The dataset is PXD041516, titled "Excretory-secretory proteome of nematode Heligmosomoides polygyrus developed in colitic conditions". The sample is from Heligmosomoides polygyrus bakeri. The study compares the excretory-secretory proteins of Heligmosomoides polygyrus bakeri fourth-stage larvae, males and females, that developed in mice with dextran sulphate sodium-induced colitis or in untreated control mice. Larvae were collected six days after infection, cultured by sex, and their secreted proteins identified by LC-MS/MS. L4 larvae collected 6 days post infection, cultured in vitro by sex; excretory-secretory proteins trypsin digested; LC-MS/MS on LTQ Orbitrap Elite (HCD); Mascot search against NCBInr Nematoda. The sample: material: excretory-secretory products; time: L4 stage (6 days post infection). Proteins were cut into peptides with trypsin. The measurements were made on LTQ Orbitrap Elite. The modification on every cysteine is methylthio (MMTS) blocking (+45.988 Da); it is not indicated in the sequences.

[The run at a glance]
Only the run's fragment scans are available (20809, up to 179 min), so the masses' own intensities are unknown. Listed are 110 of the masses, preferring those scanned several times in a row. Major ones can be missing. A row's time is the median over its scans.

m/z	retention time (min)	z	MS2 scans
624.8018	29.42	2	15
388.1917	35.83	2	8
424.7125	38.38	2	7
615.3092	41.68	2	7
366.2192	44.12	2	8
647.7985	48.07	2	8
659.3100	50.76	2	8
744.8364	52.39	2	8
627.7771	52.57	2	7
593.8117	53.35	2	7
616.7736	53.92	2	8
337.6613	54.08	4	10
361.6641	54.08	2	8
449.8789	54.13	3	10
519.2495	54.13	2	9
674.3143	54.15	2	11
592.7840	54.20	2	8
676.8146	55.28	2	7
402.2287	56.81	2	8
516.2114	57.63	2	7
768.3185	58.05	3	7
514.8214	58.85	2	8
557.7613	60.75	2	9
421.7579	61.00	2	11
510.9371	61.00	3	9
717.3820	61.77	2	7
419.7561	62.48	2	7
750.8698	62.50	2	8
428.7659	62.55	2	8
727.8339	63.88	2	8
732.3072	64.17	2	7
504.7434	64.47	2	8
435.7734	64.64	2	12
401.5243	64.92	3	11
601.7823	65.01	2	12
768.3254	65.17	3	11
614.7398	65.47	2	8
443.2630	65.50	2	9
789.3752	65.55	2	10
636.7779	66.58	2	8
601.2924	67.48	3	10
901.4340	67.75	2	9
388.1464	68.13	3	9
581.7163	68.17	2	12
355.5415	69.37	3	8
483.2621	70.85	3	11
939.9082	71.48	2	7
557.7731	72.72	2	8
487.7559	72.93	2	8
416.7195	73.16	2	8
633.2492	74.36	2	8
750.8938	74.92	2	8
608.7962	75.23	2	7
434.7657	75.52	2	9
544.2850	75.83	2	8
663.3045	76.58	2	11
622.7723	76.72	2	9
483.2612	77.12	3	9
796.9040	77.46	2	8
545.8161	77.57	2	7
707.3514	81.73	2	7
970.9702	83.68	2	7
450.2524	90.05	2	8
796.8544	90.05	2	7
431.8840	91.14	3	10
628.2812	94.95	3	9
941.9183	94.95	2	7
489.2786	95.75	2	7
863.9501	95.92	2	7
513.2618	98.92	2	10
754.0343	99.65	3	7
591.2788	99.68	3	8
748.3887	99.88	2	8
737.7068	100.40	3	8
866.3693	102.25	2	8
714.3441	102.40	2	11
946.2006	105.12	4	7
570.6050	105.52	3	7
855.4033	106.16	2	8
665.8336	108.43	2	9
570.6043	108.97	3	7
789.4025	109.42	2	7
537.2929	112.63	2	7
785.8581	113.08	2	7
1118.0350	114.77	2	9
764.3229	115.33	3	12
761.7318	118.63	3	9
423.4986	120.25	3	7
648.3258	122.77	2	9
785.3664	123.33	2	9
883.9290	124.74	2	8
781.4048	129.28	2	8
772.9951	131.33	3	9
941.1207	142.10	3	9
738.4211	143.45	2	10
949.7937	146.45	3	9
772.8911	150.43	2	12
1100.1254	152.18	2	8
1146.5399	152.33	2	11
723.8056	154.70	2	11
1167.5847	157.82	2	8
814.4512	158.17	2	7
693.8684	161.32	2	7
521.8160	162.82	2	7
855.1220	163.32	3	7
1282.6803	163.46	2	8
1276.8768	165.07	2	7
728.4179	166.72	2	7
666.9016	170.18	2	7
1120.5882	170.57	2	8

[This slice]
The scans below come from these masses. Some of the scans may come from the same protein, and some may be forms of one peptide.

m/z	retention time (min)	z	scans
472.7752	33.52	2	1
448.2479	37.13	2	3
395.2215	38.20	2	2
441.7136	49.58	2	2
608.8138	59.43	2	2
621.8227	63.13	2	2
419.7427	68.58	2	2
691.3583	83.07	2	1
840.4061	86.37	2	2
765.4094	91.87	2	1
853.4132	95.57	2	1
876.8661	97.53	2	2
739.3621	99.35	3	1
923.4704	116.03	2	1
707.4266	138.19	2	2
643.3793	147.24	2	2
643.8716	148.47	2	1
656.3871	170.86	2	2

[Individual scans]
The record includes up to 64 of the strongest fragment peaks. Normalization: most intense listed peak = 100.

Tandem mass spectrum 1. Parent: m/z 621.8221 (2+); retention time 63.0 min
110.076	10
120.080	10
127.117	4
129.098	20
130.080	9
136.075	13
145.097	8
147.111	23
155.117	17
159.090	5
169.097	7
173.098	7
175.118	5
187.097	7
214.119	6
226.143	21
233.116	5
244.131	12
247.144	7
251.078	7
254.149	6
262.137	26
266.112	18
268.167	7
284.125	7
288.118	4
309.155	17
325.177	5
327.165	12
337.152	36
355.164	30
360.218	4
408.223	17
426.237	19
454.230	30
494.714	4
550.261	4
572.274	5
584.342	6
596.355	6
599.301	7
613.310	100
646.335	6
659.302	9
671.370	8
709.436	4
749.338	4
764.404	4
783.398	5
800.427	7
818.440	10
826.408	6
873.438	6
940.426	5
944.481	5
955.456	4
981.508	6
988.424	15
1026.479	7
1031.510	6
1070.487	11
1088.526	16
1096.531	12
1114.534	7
Fragment ions:
mz,ion
147.111,y1
262.137,y2
572.274,y4
659.302,y5
873.438,y7
944.481,y8
1031.510,y9
1088.526,y10
155.117,b1
584.342,b6
671.370,b7
818.440,b8
981.508,b9
1096.531,b10
244.131,y2-18
454.230,b5-17
800.427,b8-18
613.310,precursor-17^2
120.080,immonium F
136.075,immonium Y
Sequence: [Delta:H(2)C(2)]-KGSATISFYDK, 0.90

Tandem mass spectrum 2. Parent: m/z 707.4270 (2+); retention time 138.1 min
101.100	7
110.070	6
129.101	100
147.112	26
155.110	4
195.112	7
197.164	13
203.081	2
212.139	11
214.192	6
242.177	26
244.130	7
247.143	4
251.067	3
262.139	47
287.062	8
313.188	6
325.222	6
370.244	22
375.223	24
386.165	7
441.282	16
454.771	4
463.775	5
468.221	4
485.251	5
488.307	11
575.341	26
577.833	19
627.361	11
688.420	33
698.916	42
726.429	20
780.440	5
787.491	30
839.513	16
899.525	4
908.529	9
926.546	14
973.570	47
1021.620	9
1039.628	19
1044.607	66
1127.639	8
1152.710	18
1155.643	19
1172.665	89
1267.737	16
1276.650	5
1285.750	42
Fragment ions:
mz,ion
147.112,y1
262.139,y2
375.223,y3
488.307,y4
575.341,y5
688.420,y6
787.491,y7
973.570,y8
1044.607,y9
1172.665,y10
1285.750,y11
370.244,b3
441.282,b4
627.361,b5
726.429,b6
839.513,b7
926.546,b8
463.775,b8^2
1039.628,b9
1152.710,b10
1267.737,b11
129.101,y1-18
244.130,y2-18
1155.643,y10-17
577.833,y10-18^2
908.529,b8-18
454.771,b8-18^2
1021.620,b9-18
214.192,a2
698.916,precursor-17^2
313.188,int IQA
485.251,int QAWV
Sequence: KIQAWVLSLLDK, 0.99

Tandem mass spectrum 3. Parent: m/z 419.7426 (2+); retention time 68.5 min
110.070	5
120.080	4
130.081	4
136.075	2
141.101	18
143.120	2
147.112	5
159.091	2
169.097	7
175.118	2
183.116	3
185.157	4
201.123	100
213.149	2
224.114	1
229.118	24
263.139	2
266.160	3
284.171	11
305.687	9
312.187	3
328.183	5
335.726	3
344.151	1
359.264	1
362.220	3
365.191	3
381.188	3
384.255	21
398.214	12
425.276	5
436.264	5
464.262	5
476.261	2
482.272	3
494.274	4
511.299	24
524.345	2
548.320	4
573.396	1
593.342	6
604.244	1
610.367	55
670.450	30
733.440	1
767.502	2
Fragment ions:
mz,ion
147.112,y1
284.171,y2
398.214,y3
511.299,y4
610.367,y5
305.687,y5^2
229.118,b2
328.183,b3
266.160,y2-18
381.188,y3-17
494.274,y4-17
593.342,y5-17
201.123,a2
365.191,int LNH
464.262,int VLNH
110.070,immonium H
Sequence: DIVLNHK, 0.98

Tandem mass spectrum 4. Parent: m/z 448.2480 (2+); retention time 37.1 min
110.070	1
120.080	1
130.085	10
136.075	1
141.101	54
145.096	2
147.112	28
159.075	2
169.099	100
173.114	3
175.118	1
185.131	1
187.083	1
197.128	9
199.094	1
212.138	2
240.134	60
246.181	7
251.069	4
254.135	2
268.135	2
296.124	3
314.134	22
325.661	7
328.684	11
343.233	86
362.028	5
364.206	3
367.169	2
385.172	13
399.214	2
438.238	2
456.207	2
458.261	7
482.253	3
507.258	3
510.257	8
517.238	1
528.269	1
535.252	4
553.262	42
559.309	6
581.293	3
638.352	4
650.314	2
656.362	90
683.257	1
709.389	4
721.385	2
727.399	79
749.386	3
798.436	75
Fragment ions:
mz,ion
147.112,y1
246.181,y2
343.233,y3
458.261,y4
559.309,y5
656.362,y6
328.684,y6^2
727.399,y7
364.206,y7^2
798.436,y8
169.099,b2
240.134,b3
438.238,b5
553.262,b6
650.314,b7
749.386,b8
130.085,y1-17
638.352,y6-18
709.389,y7-18
535.252,b6-18
141.101,a2
212.138,a3
721.385,a8
197.128,int PV
296.124,int PTD-18
314.134,int PTD
385.172,int APTD
510.257,int PTDPV
Sequence: PAAPTDPVK, 0.99

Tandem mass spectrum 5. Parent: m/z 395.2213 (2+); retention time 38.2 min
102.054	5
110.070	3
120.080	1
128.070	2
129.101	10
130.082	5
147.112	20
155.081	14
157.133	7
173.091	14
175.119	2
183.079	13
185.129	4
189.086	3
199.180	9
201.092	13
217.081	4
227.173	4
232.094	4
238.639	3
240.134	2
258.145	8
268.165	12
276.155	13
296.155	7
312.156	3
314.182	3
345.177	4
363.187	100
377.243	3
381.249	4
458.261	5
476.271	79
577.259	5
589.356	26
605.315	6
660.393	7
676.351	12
Fragment ions:
mz,ion
147.112,y1
276.155,y2
363.187,y3
476.271,y4
238.639,y4^2
589.356,y5
660.393,y6
129.101,y1-18
258.145,y2-18
345.177,y3-18
458.261,y4-18
102.054,a1
173.091,a2
157.133,int AI-28
185.129,int AI
189.086,int SE-28
199.180,int II-28
217.081,int SE
227.173,int II
Sequence: EAIISEK, 0.99

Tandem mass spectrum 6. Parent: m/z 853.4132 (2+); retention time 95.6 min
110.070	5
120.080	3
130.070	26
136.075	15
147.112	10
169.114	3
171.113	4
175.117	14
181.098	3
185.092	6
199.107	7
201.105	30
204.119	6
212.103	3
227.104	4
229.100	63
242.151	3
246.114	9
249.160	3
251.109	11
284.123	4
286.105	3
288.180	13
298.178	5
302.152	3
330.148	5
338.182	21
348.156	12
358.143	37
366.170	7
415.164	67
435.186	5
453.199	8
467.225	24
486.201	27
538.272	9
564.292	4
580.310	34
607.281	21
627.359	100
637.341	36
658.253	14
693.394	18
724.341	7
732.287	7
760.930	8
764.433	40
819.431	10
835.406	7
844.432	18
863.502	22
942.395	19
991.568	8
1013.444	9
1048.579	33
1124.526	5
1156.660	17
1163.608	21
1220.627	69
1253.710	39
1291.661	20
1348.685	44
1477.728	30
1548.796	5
Fragment ions:
mz,ion
175.117,y1
338.182,y2
467.225,y3
580.310,y4
693.394,y5
764.433,y6
863.502,y7
991.568,y8
1048.579,y9
1163.608,y10
1220.627,y11
1291.661,y12
1348.685,y13
1477.728,y14
229.100,b2
358.143,b3
415.164,b4
486.201,b5
658.253,b7
942.395,b10
1013.444,b11
130.070,a1
201.105,a2
330.148,a3
171.113,int VA
136.075,immonium Y
Sequence: [Delta:H(2)C(2)]-MAEGAGDGQVAIIEYR, 0.90

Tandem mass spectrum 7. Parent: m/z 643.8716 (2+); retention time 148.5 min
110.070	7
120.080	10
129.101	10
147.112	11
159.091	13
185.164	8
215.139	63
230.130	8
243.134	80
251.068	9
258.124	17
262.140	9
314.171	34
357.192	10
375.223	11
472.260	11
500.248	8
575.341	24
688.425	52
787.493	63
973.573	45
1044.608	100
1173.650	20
Relative to scan 2, the neutral mass is about 127.11 Da lighter. Recurring here: that scan's y1, y2, y3, y5, y6, y7, y8 and y9. Shifted by that mass: that scan's b3 to 243.134 (b2 here), b4 to 314.171 (b3 here), b5 to 500.248 (b4 here).
Fragment ions:
mz,ion
147.112,y1
262.140,y2
375.223,y3
575.341,y5
688.425,y6
787.493,y7
973.573,y8
1044.608,y9
1173.650,y10
243.134,b2
314.171,b3
500.248,b4
129.101,y1-18
215.139,a2
230.130,int AW-28
258.124,int AW
357.192,int AWV
159.091,immonium W
Sequence: IQ[Deamidated]AWVLSLLDK, 0.99

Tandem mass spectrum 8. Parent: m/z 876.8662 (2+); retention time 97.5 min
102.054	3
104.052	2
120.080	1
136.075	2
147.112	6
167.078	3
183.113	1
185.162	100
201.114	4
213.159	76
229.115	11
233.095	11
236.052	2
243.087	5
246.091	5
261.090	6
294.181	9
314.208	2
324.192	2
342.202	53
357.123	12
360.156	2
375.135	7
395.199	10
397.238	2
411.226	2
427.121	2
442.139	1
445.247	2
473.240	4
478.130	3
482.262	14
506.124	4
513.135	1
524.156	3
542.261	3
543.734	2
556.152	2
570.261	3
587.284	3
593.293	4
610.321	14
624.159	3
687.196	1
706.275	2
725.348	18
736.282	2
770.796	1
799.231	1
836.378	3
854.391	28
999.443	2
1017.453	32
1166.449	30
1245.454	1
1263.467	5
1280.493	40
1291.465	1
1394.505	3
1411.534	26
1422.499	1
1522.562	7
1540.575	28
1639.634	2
Fragment ions:
mz,ion
147.112,y1
294.181,y2
482.262,y4
610.321,y5
725.348,y6
854.391,y7
1017.453,y8
1166.449,y9
1280.493,y10
1411.534,y11
706.275,y11^2
1540.575,y12
770.796,y12^2
1639.634,y13
213.159,b2
342.202,b3
473.240,b4
587.284,b5
736.282,b6
593.293,y5-17
836.378,y7-18
999.443,y8-18
1263.467,y10-17
1394.505,y11-17
1522.562,y12-18
324.192,b3-18
570.261,b5-17
185.162,a2
314.208,a3
445.247,a4
233.095,int EM-28
246.091,int MN
261.090,int EM
357.123,int EMN-18
360.156,int VEM
375.135,int EMN
556.152,int NCYE
102.054,immonium E
104.052,immonium M
120.080,immonium F
136.075,immonium Y
Sequence: LVEMNCYEDQSTFK, 0.99

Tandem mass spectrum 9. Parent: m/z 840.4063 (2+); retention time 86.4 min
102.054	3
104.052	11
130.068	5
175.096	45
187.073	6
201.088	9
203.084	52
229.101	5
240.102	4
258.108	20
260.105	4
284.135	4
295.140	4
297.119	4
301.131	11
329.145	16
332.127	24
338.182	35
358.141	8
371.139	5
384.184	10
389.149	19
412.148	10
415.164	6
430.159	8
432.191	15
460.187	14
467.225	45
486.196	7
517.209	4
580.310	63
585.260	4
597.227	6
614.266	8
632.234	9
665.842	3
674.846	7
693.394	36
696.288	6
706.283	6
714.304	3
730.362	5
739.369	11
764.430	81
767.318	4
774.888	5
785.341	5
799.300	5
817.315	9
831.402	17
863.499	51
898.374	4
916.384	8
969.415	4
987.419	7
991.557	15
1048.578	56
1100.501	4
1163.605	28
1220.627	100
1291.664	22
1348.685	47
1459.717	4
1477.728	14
Against scan 6, this peptide measures about 26.01 Da lighter. Recurring here: that scan's y7, y8, y9, y10, y11, y12, y13 and y14. Shifted by that mass: that scan's b2 to 203.084, b3 to 332.127, b4 to 389.149, b5 to 460.187, b7 to 632.234.
Fragment ions:
mz,ion
338.182,y2
467.225,y3
580.310,y4
693.394,y5
764.430,y6
863.499,y7
991.557,y8
1048.578,y9
1163.605,y10
1220.627,y11
1291.664,y12
1348.685,y13
674.846,y13^2
1477.728,y14
739.369,y14^2
774.888,y15^2
203.084,b2
332.127,b3
389.149,b4
460.187,b5
517.209,b6
632.234,b7
817.315,b9
916.384,b10
987.419,b11
1100.501,b12
665.842,y13-18^2
1459.717,y14-18
730.362,y14-18^2
371.139,b4-18
799.300,b9-18
898.374,b10-18
969.415,b11-18
432.191,a5
831.402,precursor-18^2
187.073,int EG
201.088,int AE
258.108,int AEG
329.145,int AEGA
102.054,immonium E
104.052,immonium M
Sequence: MAEGAGDGQVAIIEYR, 0.99

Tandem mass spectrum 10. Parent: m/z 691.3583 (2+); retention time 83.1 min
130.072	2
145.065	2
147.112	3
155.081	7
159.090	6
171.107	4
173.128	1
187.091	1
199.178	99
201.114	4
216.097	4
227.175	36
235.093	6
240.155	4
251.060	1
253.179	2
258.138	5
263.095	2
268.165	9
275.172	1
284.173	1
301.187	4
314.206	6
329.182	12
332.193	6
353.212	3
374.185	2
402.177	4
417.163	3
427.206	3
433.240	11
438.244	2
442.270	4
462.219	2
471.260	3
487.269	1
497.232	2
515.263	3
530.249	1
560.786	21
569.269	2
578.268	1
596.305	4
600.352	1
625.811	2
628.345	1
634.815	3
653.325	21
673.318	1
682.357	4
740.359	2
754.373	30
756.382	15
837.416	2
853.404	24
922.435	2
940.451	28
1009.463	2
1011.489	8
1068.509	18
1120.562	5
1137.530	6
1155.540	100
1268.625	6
Fragment ions:
mz,ion
147.112,y1
275.172,y2
332.193,y3
433.240,y4
596.305,y5
653.325,y6
754.373,y7
940.451,y8
1011.489,y9
1068.509,y10
1155.540,y11
1268.625,y12
634.815,y12^2
227.175,b2
314.206,b3
442.270,b5
628.345,b6
922.435,y8-18
462.219,y8-17^2
1137.530,y11-18
569.269,y11-18^2
625.811,y12-18^2
199.178,a2
600.352,a6
682.357,precursor-18^2
216.097,int SGA
329.182,int ISGA
402.177,int SGAW
159.090,immonium W
Sequence: IISGAWTGYTGQK, 0.99

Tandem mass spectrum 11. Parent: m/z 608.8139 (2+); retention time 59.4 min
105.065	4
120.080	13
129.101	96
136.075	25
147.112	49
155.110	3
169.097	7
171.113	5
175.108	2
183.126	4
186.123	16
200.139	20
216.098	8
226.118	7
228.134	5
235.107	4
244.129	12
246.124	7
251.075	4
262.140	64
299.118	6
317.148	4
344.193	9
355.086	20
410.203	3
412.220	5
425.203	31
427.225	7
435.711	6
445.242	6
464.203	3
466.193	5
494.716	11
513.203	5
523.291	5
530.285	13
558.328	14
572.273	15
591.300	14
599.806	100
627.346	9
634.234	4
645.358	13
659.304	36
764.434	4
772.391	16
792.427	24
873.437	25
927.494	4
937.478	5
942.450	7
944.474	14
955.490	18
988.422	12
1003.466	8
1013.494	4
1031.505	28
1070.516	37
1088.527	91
Relative to scan 1, the neutral mass is about 26.02 Da lighter. Shared peaks include that scan's y1, y2, y4, y5, y7, y8, y9 and y10. Moved by the same mass: scan 1's b6 to 558.328, b7 to 645.358, b8 to 792.427, b9 to 955.490, b10 to 1070.516.
Fragment ions:
mz,ion
147.112,y1
262.140,y2
425.203,y3
572.273,y4
659.304,y5
772.391,y6
873.437,y7
944.474,y8
1031.505,y9
1088.527,y10
186.123,b2
344.193,b4
445.242,b5
558.328,b6
645.358,b7
792.427,b8
955.490,b9
1070.516,b10
129.101,y1-18
244.129,y2-18
1013.494,y9-18
169.097,b2-17
627.346,b7-18
937.478,b9-18
764.434,a8
927.494,a9
599.806,precursor-18^2
216.098,int GSA
235.107,int SF
317.148,int GSAT
120.080,immonium F
136.075,immonium Y
Sequence: KGSATISFYDK, 0.99

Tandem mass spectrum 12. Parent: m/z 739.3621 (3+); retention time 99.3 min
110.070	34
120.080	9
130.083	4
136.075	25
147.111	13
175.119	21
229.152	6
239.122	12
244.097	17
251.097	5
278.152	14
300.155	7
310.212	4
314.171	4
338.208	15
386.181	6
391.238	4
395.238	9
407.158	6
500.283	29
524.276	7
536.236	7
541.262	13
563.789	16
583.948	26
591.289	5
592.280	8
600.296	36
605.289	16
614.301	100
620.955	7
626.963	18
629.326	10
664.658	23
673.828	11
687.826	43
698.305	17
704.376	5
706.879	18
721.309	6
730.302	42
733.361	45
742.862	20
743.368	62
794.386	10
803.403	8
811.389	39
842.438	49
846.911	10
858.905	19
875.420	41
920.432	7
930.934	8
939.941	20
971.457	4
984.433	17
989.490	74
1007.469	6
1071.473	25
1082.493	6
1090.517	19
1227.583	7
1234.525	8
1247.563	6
Fragment ions:
mz,ion
175.119,y1
500.283,y4
629.326,y5
743.368,y6
842.438,y7
563.789,y9^2
742.862,y13^2
811.389,y14^2
846.911,y15^2
875.420,y16^2
939.941,y17^2
626.963,y17^3
664.658,y18^3
338.208,b3
524.276,b5
803.403,b8
1090.517,b11
1227.583,b12
614.301,b12^2
687.826,b13^2
794.386,b15^2
858.905,b16^2
930.934,y17-18^2
971.457,b10-18
605.289,b12-18^2
310.212,a3
733.361,precursor-18^3
300.155,int LEG
386.181,int THF
110.070,immonium H
120.080,immonium F
Sequence: [Gln->pyro-Glu]-QLLEGAHAADTHFVNEPLDR, 0.99

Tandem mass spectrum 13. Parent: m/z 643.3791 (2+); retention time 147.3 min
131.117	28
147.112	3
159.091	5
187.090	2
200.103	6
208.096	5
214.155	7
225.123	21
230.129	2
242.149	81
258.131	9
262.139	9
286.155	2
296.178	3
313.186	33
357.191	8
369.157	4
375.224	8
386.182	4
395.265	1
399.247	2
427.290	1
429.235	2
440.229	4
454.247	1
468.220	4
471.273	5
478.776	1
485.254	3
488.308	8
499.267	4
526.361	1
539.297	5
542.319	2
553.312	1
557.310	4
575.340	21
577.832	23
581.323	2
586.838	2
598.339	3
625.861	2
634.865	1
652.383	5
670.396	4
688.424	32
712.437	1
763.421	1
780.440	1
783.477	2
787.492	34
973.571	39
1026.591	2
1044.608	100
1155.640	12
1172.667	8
Relative to scan 7, this peptide measures about 0.98 Da lighter. Recurring here: that scan's y1, y2, y3, y5, y6, y7, y8 and y9. Shifted by that mass: that scan's b2 to 242.149, b3 to 313.186, b4 to 499.267, y10 to 1172.667.
Fragment ions:
mz,ion
147.112,y1
262.139,y2
375.224,y3
488.308,y4
575.340,y5
688.424,y6
787.492,y7
973.571,y8
1044.608,y9
1172.667,y10
586.838,y10^2
242.149,b2
313.186,b3
499.267,b4
598.339,b5
478.776,y8-17^2
1026.591,y9-18
1155.640,y10-17
577.832,y10-18^2
225.123,b2-17
780.440,b7-18
214.155,a2
471.273,a4
634.865,precursor-17^2
200.103,int QA
286.155,int WV
357.191,int AWV
386.182,int QAW
427.290,int LSLL
429.235,int SLLD
485.254,int QAWV
159.091,immonium W
Sequence: IQAWVLSLLDK, 0.99

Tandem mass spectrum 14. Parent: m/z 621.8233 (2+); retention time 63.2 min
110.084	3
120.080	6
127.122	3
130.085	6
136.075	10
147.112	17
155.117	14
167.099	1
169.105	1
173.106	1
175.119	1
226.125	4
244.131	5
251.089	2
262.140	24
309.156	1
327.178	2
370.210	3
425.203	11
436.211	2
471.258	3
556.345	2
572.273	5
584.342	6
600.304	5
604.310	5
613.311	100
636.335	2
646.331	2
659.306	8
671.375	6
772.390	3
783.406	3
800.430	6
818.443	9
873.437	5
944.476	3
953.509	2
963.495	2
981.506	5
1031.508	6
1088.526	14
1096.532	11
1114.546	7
Same precursor as scan 1 and at about the same time. The peaks in common include that scan's y1, y2, y4, y5, y7, y8, y9 and y10.
Fragment ions:
mz,ion
147.112,y1
262.140,y2
425.203,y3
572.273,y4
659.306,y5
772.390,y6
873.437,y7
944.476,y8
1031.508,y9
1088.526,y10
155.117,b1
370.210,b4
471.258,b5
584.342,b6
671.375,b7
818.443,b8
981.506,b9
1096.532,b10
130.085,y1-17
244.131,y2-18
800.430,b8-18
963.495,b9-18
127.122,a1
556.345,a6
953.509,a9
613.311,precursor-17^2
120.080,immonium F
136.075,immonium Y
Sequence: [Delta:H(2)C(2)]-KGSATISFYDK, 0.90

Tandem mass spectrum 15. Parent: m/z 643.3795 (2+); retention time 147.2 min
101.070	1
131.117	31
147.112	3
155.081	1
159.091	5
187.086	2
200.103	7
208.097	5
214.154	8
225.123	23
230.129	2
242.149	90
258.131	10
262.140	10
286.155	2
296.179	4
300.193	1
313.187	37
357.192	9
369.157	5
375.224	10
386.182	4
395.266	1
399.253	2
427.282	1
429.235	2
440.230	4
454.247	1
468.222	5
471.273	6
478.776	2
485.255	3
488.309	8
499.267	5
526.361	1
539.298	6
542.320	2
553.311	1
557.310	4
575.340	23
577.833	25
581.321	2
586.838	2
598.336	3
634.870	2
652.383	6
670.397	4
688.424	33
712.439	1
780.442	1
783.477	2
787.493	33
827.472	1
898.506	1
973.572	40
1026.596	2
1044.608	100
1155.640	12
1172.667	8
Same precursor as scan 13 and at about the same time. Recurring here: scan 13's y4, y5, y6, y7, y8, y9, y10 and y10^2.
Fragment ions:
mz,ion
147.112,y1
262.140,y2
375.224,y3
488.309,y4
575.340,y5
688.424,y6
787.493,y7
973.572,y8
1044.608,y9
1172.667,y10
586.838,y10^2
242.149,b2
313.187,b3
499.267,b4
598.336,b5
478.776,y8-17^2
1026.596,y9-18
1155.640,y10-17
577.833,y10-18^2
225.123,b2-17
780.442,b7-18
214.154,a2
471.273,a4
634.870,precursor-17^2
200.103,int QA
286.155,int WV
300.193,int VLS
357.192,int AWV
386.182,int QAW
429.235,int SLLD
101.070,immonium Q
159.091,immonium W
Sequence: IQAWVLSLLDK, 0.99

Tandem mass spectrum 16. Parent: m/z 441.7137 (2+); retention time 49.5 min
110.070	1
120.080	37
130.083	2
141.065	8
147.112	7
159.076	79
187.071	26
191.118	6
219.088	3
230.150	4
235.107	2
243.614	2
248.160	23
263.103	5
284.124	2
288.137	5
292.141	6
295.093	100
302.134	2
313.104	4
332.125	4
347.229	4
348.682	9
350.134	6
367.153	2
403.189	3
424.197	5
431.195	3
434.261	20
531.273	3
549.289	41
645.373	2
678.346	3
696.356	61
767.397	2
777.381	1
Fragment ions:
mz,ion
147.112,y1
248.160,y2
347.229,y3
434.261,y4
549.289,y5
696.356,y6
348.682,y6^2
767.397,y7
187.071,b2
230.150,y2-18
531.273,y5-18
678.346,y6-18
159.076,a2
235.107,int FD-28
263.103,int FD
284.124,int DSV-18
302.134,int DSV
332.125,int FDS-18
350.134,int FDS
120.080,immonium F
Sequence: DAFDSVTK, 0.99

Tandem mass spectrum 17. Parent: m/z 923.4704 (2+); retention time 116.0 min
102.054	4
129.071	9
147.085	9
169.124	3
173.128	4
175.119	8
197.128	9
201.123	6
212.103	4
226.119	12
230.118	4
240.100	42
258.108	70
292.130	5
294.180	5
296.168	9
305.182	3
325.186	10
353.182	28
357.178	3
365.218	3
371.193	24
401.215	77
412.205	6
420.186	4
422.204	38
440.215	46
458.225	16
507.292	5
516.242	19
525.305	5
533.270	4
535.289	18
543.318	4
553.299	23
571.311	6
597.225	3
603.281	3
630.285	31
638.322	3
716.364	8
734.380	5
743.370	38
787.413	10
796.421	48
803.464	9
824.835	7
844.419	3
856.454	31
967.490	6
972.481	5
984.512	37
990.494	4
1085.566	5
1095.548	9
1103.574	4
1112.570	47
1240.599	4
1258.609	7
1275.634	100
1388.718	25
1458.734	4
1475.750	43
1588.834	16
Fragment ions:
mz,ion
175.119,y1
401.215,y3
516.242,y4
630.285,y5
743.370,y6
856.454,y7
984.512,y8
1112.570,y9
1275.634,y10
638.322,y10^2
1388.718,y11
1475.750,y12
1588.834,y13
258.108,b2
371.193,b3
458.225,b4
571.311,b5
734.380,b6
990.494,b8
1103.574,b9
967.490,y8-17
1095.548,y9-17
1258.609,y10-17
1458.734,y12-17
240.100,b2-18
353.182,b3-18
440.215,b4-18
553.299,b5-18
716.364,b6-18
844.419,b7-18
972.481,b8-18
1085.566,b9-18
102.054,a1
543.318,a5
173.128,int LS-28
201.123,int LS
292.130,int YQ
420.186,int YQQ
533.270,int IYQQ
Sequence: EQLSIYQQLLNDPER, 0.99

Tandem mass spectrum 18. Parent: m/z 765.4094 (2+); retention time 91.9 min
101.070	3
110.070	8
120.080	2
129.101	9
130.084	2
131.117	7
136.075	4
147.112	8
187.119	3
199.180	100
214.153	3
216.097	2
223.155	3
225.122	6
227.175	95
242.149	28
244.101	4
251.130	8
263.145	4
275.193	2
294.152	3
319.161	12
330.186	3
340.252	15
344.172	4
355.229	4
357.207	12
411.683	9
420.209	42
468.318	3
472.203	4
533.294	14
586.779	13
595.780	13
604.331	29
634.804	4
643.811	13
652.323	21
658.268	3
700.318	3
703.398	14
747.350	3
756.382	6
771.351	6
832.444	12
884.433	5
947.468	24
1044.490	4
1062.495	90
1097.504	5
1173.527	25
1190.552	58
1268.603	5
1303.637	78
Fragment ions:
mz,ion
147.112,y1
319.161,y3
420.209,y4
533.294,y5
604.331,y6
703.398,y7
832.444,y8
947.468,y9
1062.495,y10
1190.552,y11
595.780,y11^2
1303.637,y12
652.323,y12^2
227.175,b2
468.318,b4
129.101,y1-18
130.084,y1-17
1044.490,y10-18
1173.527,y11-17
586.779,y11-18^2
643.811,y12-17^2
199.180,a2
214.153,int LQ-28
242.149,int LQ
472.203,int LQDD
101.070,immonium Q
Sequence: LILQDDEVAITGDK, 0.99

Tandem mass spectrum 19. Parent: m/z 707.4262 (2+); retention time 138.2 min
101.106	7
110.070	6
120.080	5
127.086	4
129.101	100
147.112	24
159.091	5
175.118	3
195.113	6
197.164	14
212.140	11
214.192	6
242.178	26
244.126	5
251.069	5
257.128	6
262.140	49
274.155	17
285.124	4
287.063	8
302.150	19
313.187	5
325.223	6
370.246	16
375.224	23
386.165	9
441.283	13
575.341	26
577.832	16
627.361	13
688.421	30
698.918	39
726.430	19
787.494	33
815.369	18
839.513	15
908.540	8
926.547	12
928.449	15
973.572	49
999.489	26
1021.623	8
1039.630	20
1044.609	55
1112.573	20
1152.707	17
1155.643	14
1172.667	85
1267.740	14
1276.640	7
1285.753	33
The same precursor as scan 2 and at about the same time. Recurring here: that scan's y3, y5, y6, y7, y8, y9, y10 and y11.
Fragment ions:
mz,ion
147.112,y1
262.140,y2
375.224,y3
575.341,y5
688.421,y6
787.494,y7
973.572,y8
1044.609,y9
1172.667,y10
1285.753,y11
370.246,b3
441.283,b4
627.361,b5
726.430,b6
839.513,b7
926.547,b8
1039.630,b9
1152.707,b10
1267.740,b11
129.101,y1-18
244.126,y2-18
1155.643,y10-17
577.832,y10-18^2
908.540,b8-18
1021.623,b9-18
101.106,a1
214.192,a2
698.918,precursor-17^2
313.187,int IQA
159.091,immonium W
Sequence: KIQAWVLSLLDK, 0.99

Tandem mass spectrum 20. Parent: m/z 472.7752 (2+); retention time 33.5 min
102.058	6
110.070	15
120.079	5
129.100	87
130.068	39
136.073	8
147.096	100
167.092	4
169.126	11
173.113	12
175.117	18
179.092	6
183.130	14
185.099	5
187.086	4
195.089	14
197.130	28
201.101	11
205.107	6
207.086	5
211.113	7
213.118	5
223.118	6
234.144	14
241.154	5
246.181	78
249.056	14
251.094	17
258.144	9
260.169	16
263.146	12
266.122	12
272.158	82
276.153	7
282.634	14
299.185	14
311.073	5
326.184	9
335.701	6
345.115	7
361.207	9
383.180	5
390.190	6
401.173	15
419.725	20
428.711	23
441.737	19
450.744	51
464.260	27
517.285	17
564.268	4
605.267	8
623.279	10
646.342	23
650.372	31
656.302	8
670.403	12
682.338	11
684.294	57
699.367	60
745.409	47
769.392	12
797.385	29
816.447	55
Fragment ions:
mz,ion
246.181,y2
361.207,y3
646.342,y6
745.409,y7
816.447,y8
699.367,b7
682.338,b7-17
464.260,precursor-17^2
Sequence: KAVEGVDVK, 0.99

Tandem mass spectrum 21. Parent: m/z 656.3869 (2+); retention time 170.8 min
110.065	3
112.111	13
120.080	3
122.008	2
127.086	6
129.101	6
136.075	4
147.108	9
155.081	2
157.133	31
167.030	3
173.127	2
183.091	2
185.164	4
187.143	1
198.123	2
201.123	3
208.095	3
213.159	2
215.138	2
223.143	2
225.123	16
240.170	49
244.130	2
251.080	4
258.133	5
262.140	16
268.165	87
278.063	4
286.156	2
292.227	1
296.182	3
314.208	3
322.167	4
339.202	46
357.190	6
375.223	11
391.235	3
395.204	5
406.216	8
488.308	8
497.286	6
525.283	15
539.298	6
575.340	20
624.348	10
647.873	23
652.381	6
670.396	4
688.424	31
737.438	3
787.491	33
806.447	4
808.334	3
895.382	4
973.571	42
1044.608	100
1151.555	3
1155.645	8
Relative to scan 15, this peptide measures about 26.01 Da heavier. Shared peaks include that scan's y2, y3, y4, y5, y6, y7, y8 and y9. Moved by the same mass: scan 15's b2 to 268.165, b3 to 339.202, b4 to 525.283, b5 to 624.348.
Fragment ions:
mz,ion
262.140,y2
375.223,y3
488.308,y4
575.340,y5
688.424,y6
787.491,y7
973.571,y8
1044.608,y9
268.165,b2
339.202,b3
525.283,b4
624.348,b5
737.438,b6
129.101,y1-18
244.130,y2-18
1155.645,y10-17
806.447,b7-18
112.111,a1
240.170,a2
497.286,a4
647.873,precursor-17^2
173.127,int LS-28
185.164,int VL-28
201.123,int LS
213.159,int VL
286.156,int WV
314.208,int LSL
357.190,int AWV
Sequence: [Delta:H(2)C(2)]-IQAWVLSLLDK, 0.90

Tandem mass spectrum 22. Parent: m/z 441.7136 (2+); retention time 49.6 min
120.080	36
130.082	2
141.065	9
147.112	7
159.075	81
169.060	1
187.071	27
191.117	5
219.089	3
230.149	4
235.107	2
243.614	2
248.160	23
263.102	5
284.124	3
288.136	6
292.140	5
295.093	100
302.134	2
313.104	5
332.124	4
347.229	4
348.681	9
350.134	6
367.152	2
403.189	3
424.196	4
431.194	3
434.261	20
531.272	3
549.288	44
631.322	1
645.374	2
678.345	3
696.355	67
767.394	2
The same precursor as scan 16 and at about the same time. Shared peaks include scan 16's y1, y2, y3, y4, y5, y6, y6^2 and y7.
Fragment ions:
mz,ion
147.112,y1
248.160,y2
347.229,y3
434.261,y4
549.288,y5
696.355,y6
348.681,y6^2
767.394,y7
187.071,b2
230.149,y2-18
531.272,y5-18
678.345,y6-18
169.060,b2-18
159.075,a2
235.107,int FD-28
263.102,int FD
284.124,int DSV-18
302.134,int DSV
332.124,int FDS-18
350.134,int FDS
120.080,immonium F
Sequence: DAFDSVTK, 0.99

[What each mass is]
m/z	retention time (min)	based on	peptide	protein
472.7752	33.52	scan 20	KAVEGVDVK	Large ribosomal subunit protein P1 (A0A183G5C8)
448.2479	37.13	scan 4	PAAPTDPVK	SCP domain-containing protein (A0A8L8K1G6)
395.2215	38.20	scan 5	EAIISEK	Large ribosomal subunit protein uL10 (A0A183F257)
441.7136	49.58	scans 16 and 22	DAFDSVTK	Lipocln_cytosolic_FA-bd_dom domain-containing protein (A0A183F801)
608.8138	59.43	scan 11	KGSATISFYDK	Lipocln_cytosolic_FA-bd_dom domain-containing protein (A0A183F801)
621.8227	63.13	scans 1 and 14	[Delta:H(2)C(2)]-KGSATISFYDK	Lipocln_cytosolic_FA-bd_dom domain-containing protein (A0A183F801)
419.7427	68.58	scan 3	DIVLNHK	Large ribosomal subunit protein uL10 (A0A183F257)
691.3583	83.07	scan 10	IISGAWTGYTGQK	Glucose-6-phosphate isomerase (A0A3P8AVX7)
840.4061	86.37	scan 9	MAEGAGDGQVAIIEYR	Large ribosomal subunit protein uL10 (A0A183F257)
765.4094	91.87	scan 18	LILQDDEVAITGDK	Large ribosomal subunit protein P1 (A0A183G5C8)
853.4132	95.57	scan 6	[Delta:H(2)C(2)]-MAEGAGDGQVAIIEYR	Large ribosomal subunit protein uL10 (A0A183F257)
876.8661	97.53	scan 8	LVEMNCYEDQSTFK	Large ribosomal subunit protein uL10 (A0A183F257)
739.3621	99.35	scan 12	[Gln->pyro-Glu]-QLLEGAHAADTHFVNEPLDR	Glucose-6-phosphate isomerase (A0A3P8AVX7)
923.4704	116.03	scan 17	EQLSIYQQLLNDPER	Glucose-6-phosphate isomerase (A0A3P8AVX7)
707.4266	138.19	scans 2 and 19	KIQAWVLSLLDK	Large ribosomal subunit protein uL10 (A0A183F257)
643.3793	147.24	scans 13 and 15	IQAWVLSLLDK	Large ribosomal subunit protein uL10 (A0A183F257)
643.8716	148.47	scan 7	IQ[Deamidated]AWVLSLLDK	Large ribosomal subunit protein uL10 (A0A183F257)
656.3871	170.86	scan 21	[Delta:H(2)C(2)]-IQAWVLSLLDK	Large ribosomal subunit protein uL10 (A0A183F257)

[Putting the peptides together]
- Scans 1, 11, 14, 16 and 22: 2 peptides of Lipocln_cytosolic_FA-bd_dom domain-containing protein (HPBE_LOCUS2294, A0A183F801). These scans cover residues 15-25 and 44-51 of its 101 residues.
- Scans 2, 3, 5, 6, 7, 8, 9, 13, 15, 19 and 21: 6 peptides of Large ribosomal subunit protein uL10 (HPBE_LOCUS182, A0A183F257). These scans cover residues 399-419, 449-460, 474-489 and 504-510 of its 511 residues.
- Scans 10, 12 and 17: 3 peptides of Glucose-6-phosphate isomerase (HPBE_LOCUS20202, A0A3P8AVX7). These scans cover residues 22-36, 136-148 and 294-313 of its 551 residues.
- Scans 18 and 20: 2 peptides of Large ribosomal subunit protein P1 (HPBE_LOCUS16805, A0A183G5C8). These scans cover residues 162-175 and 197-205 of its 261 residues.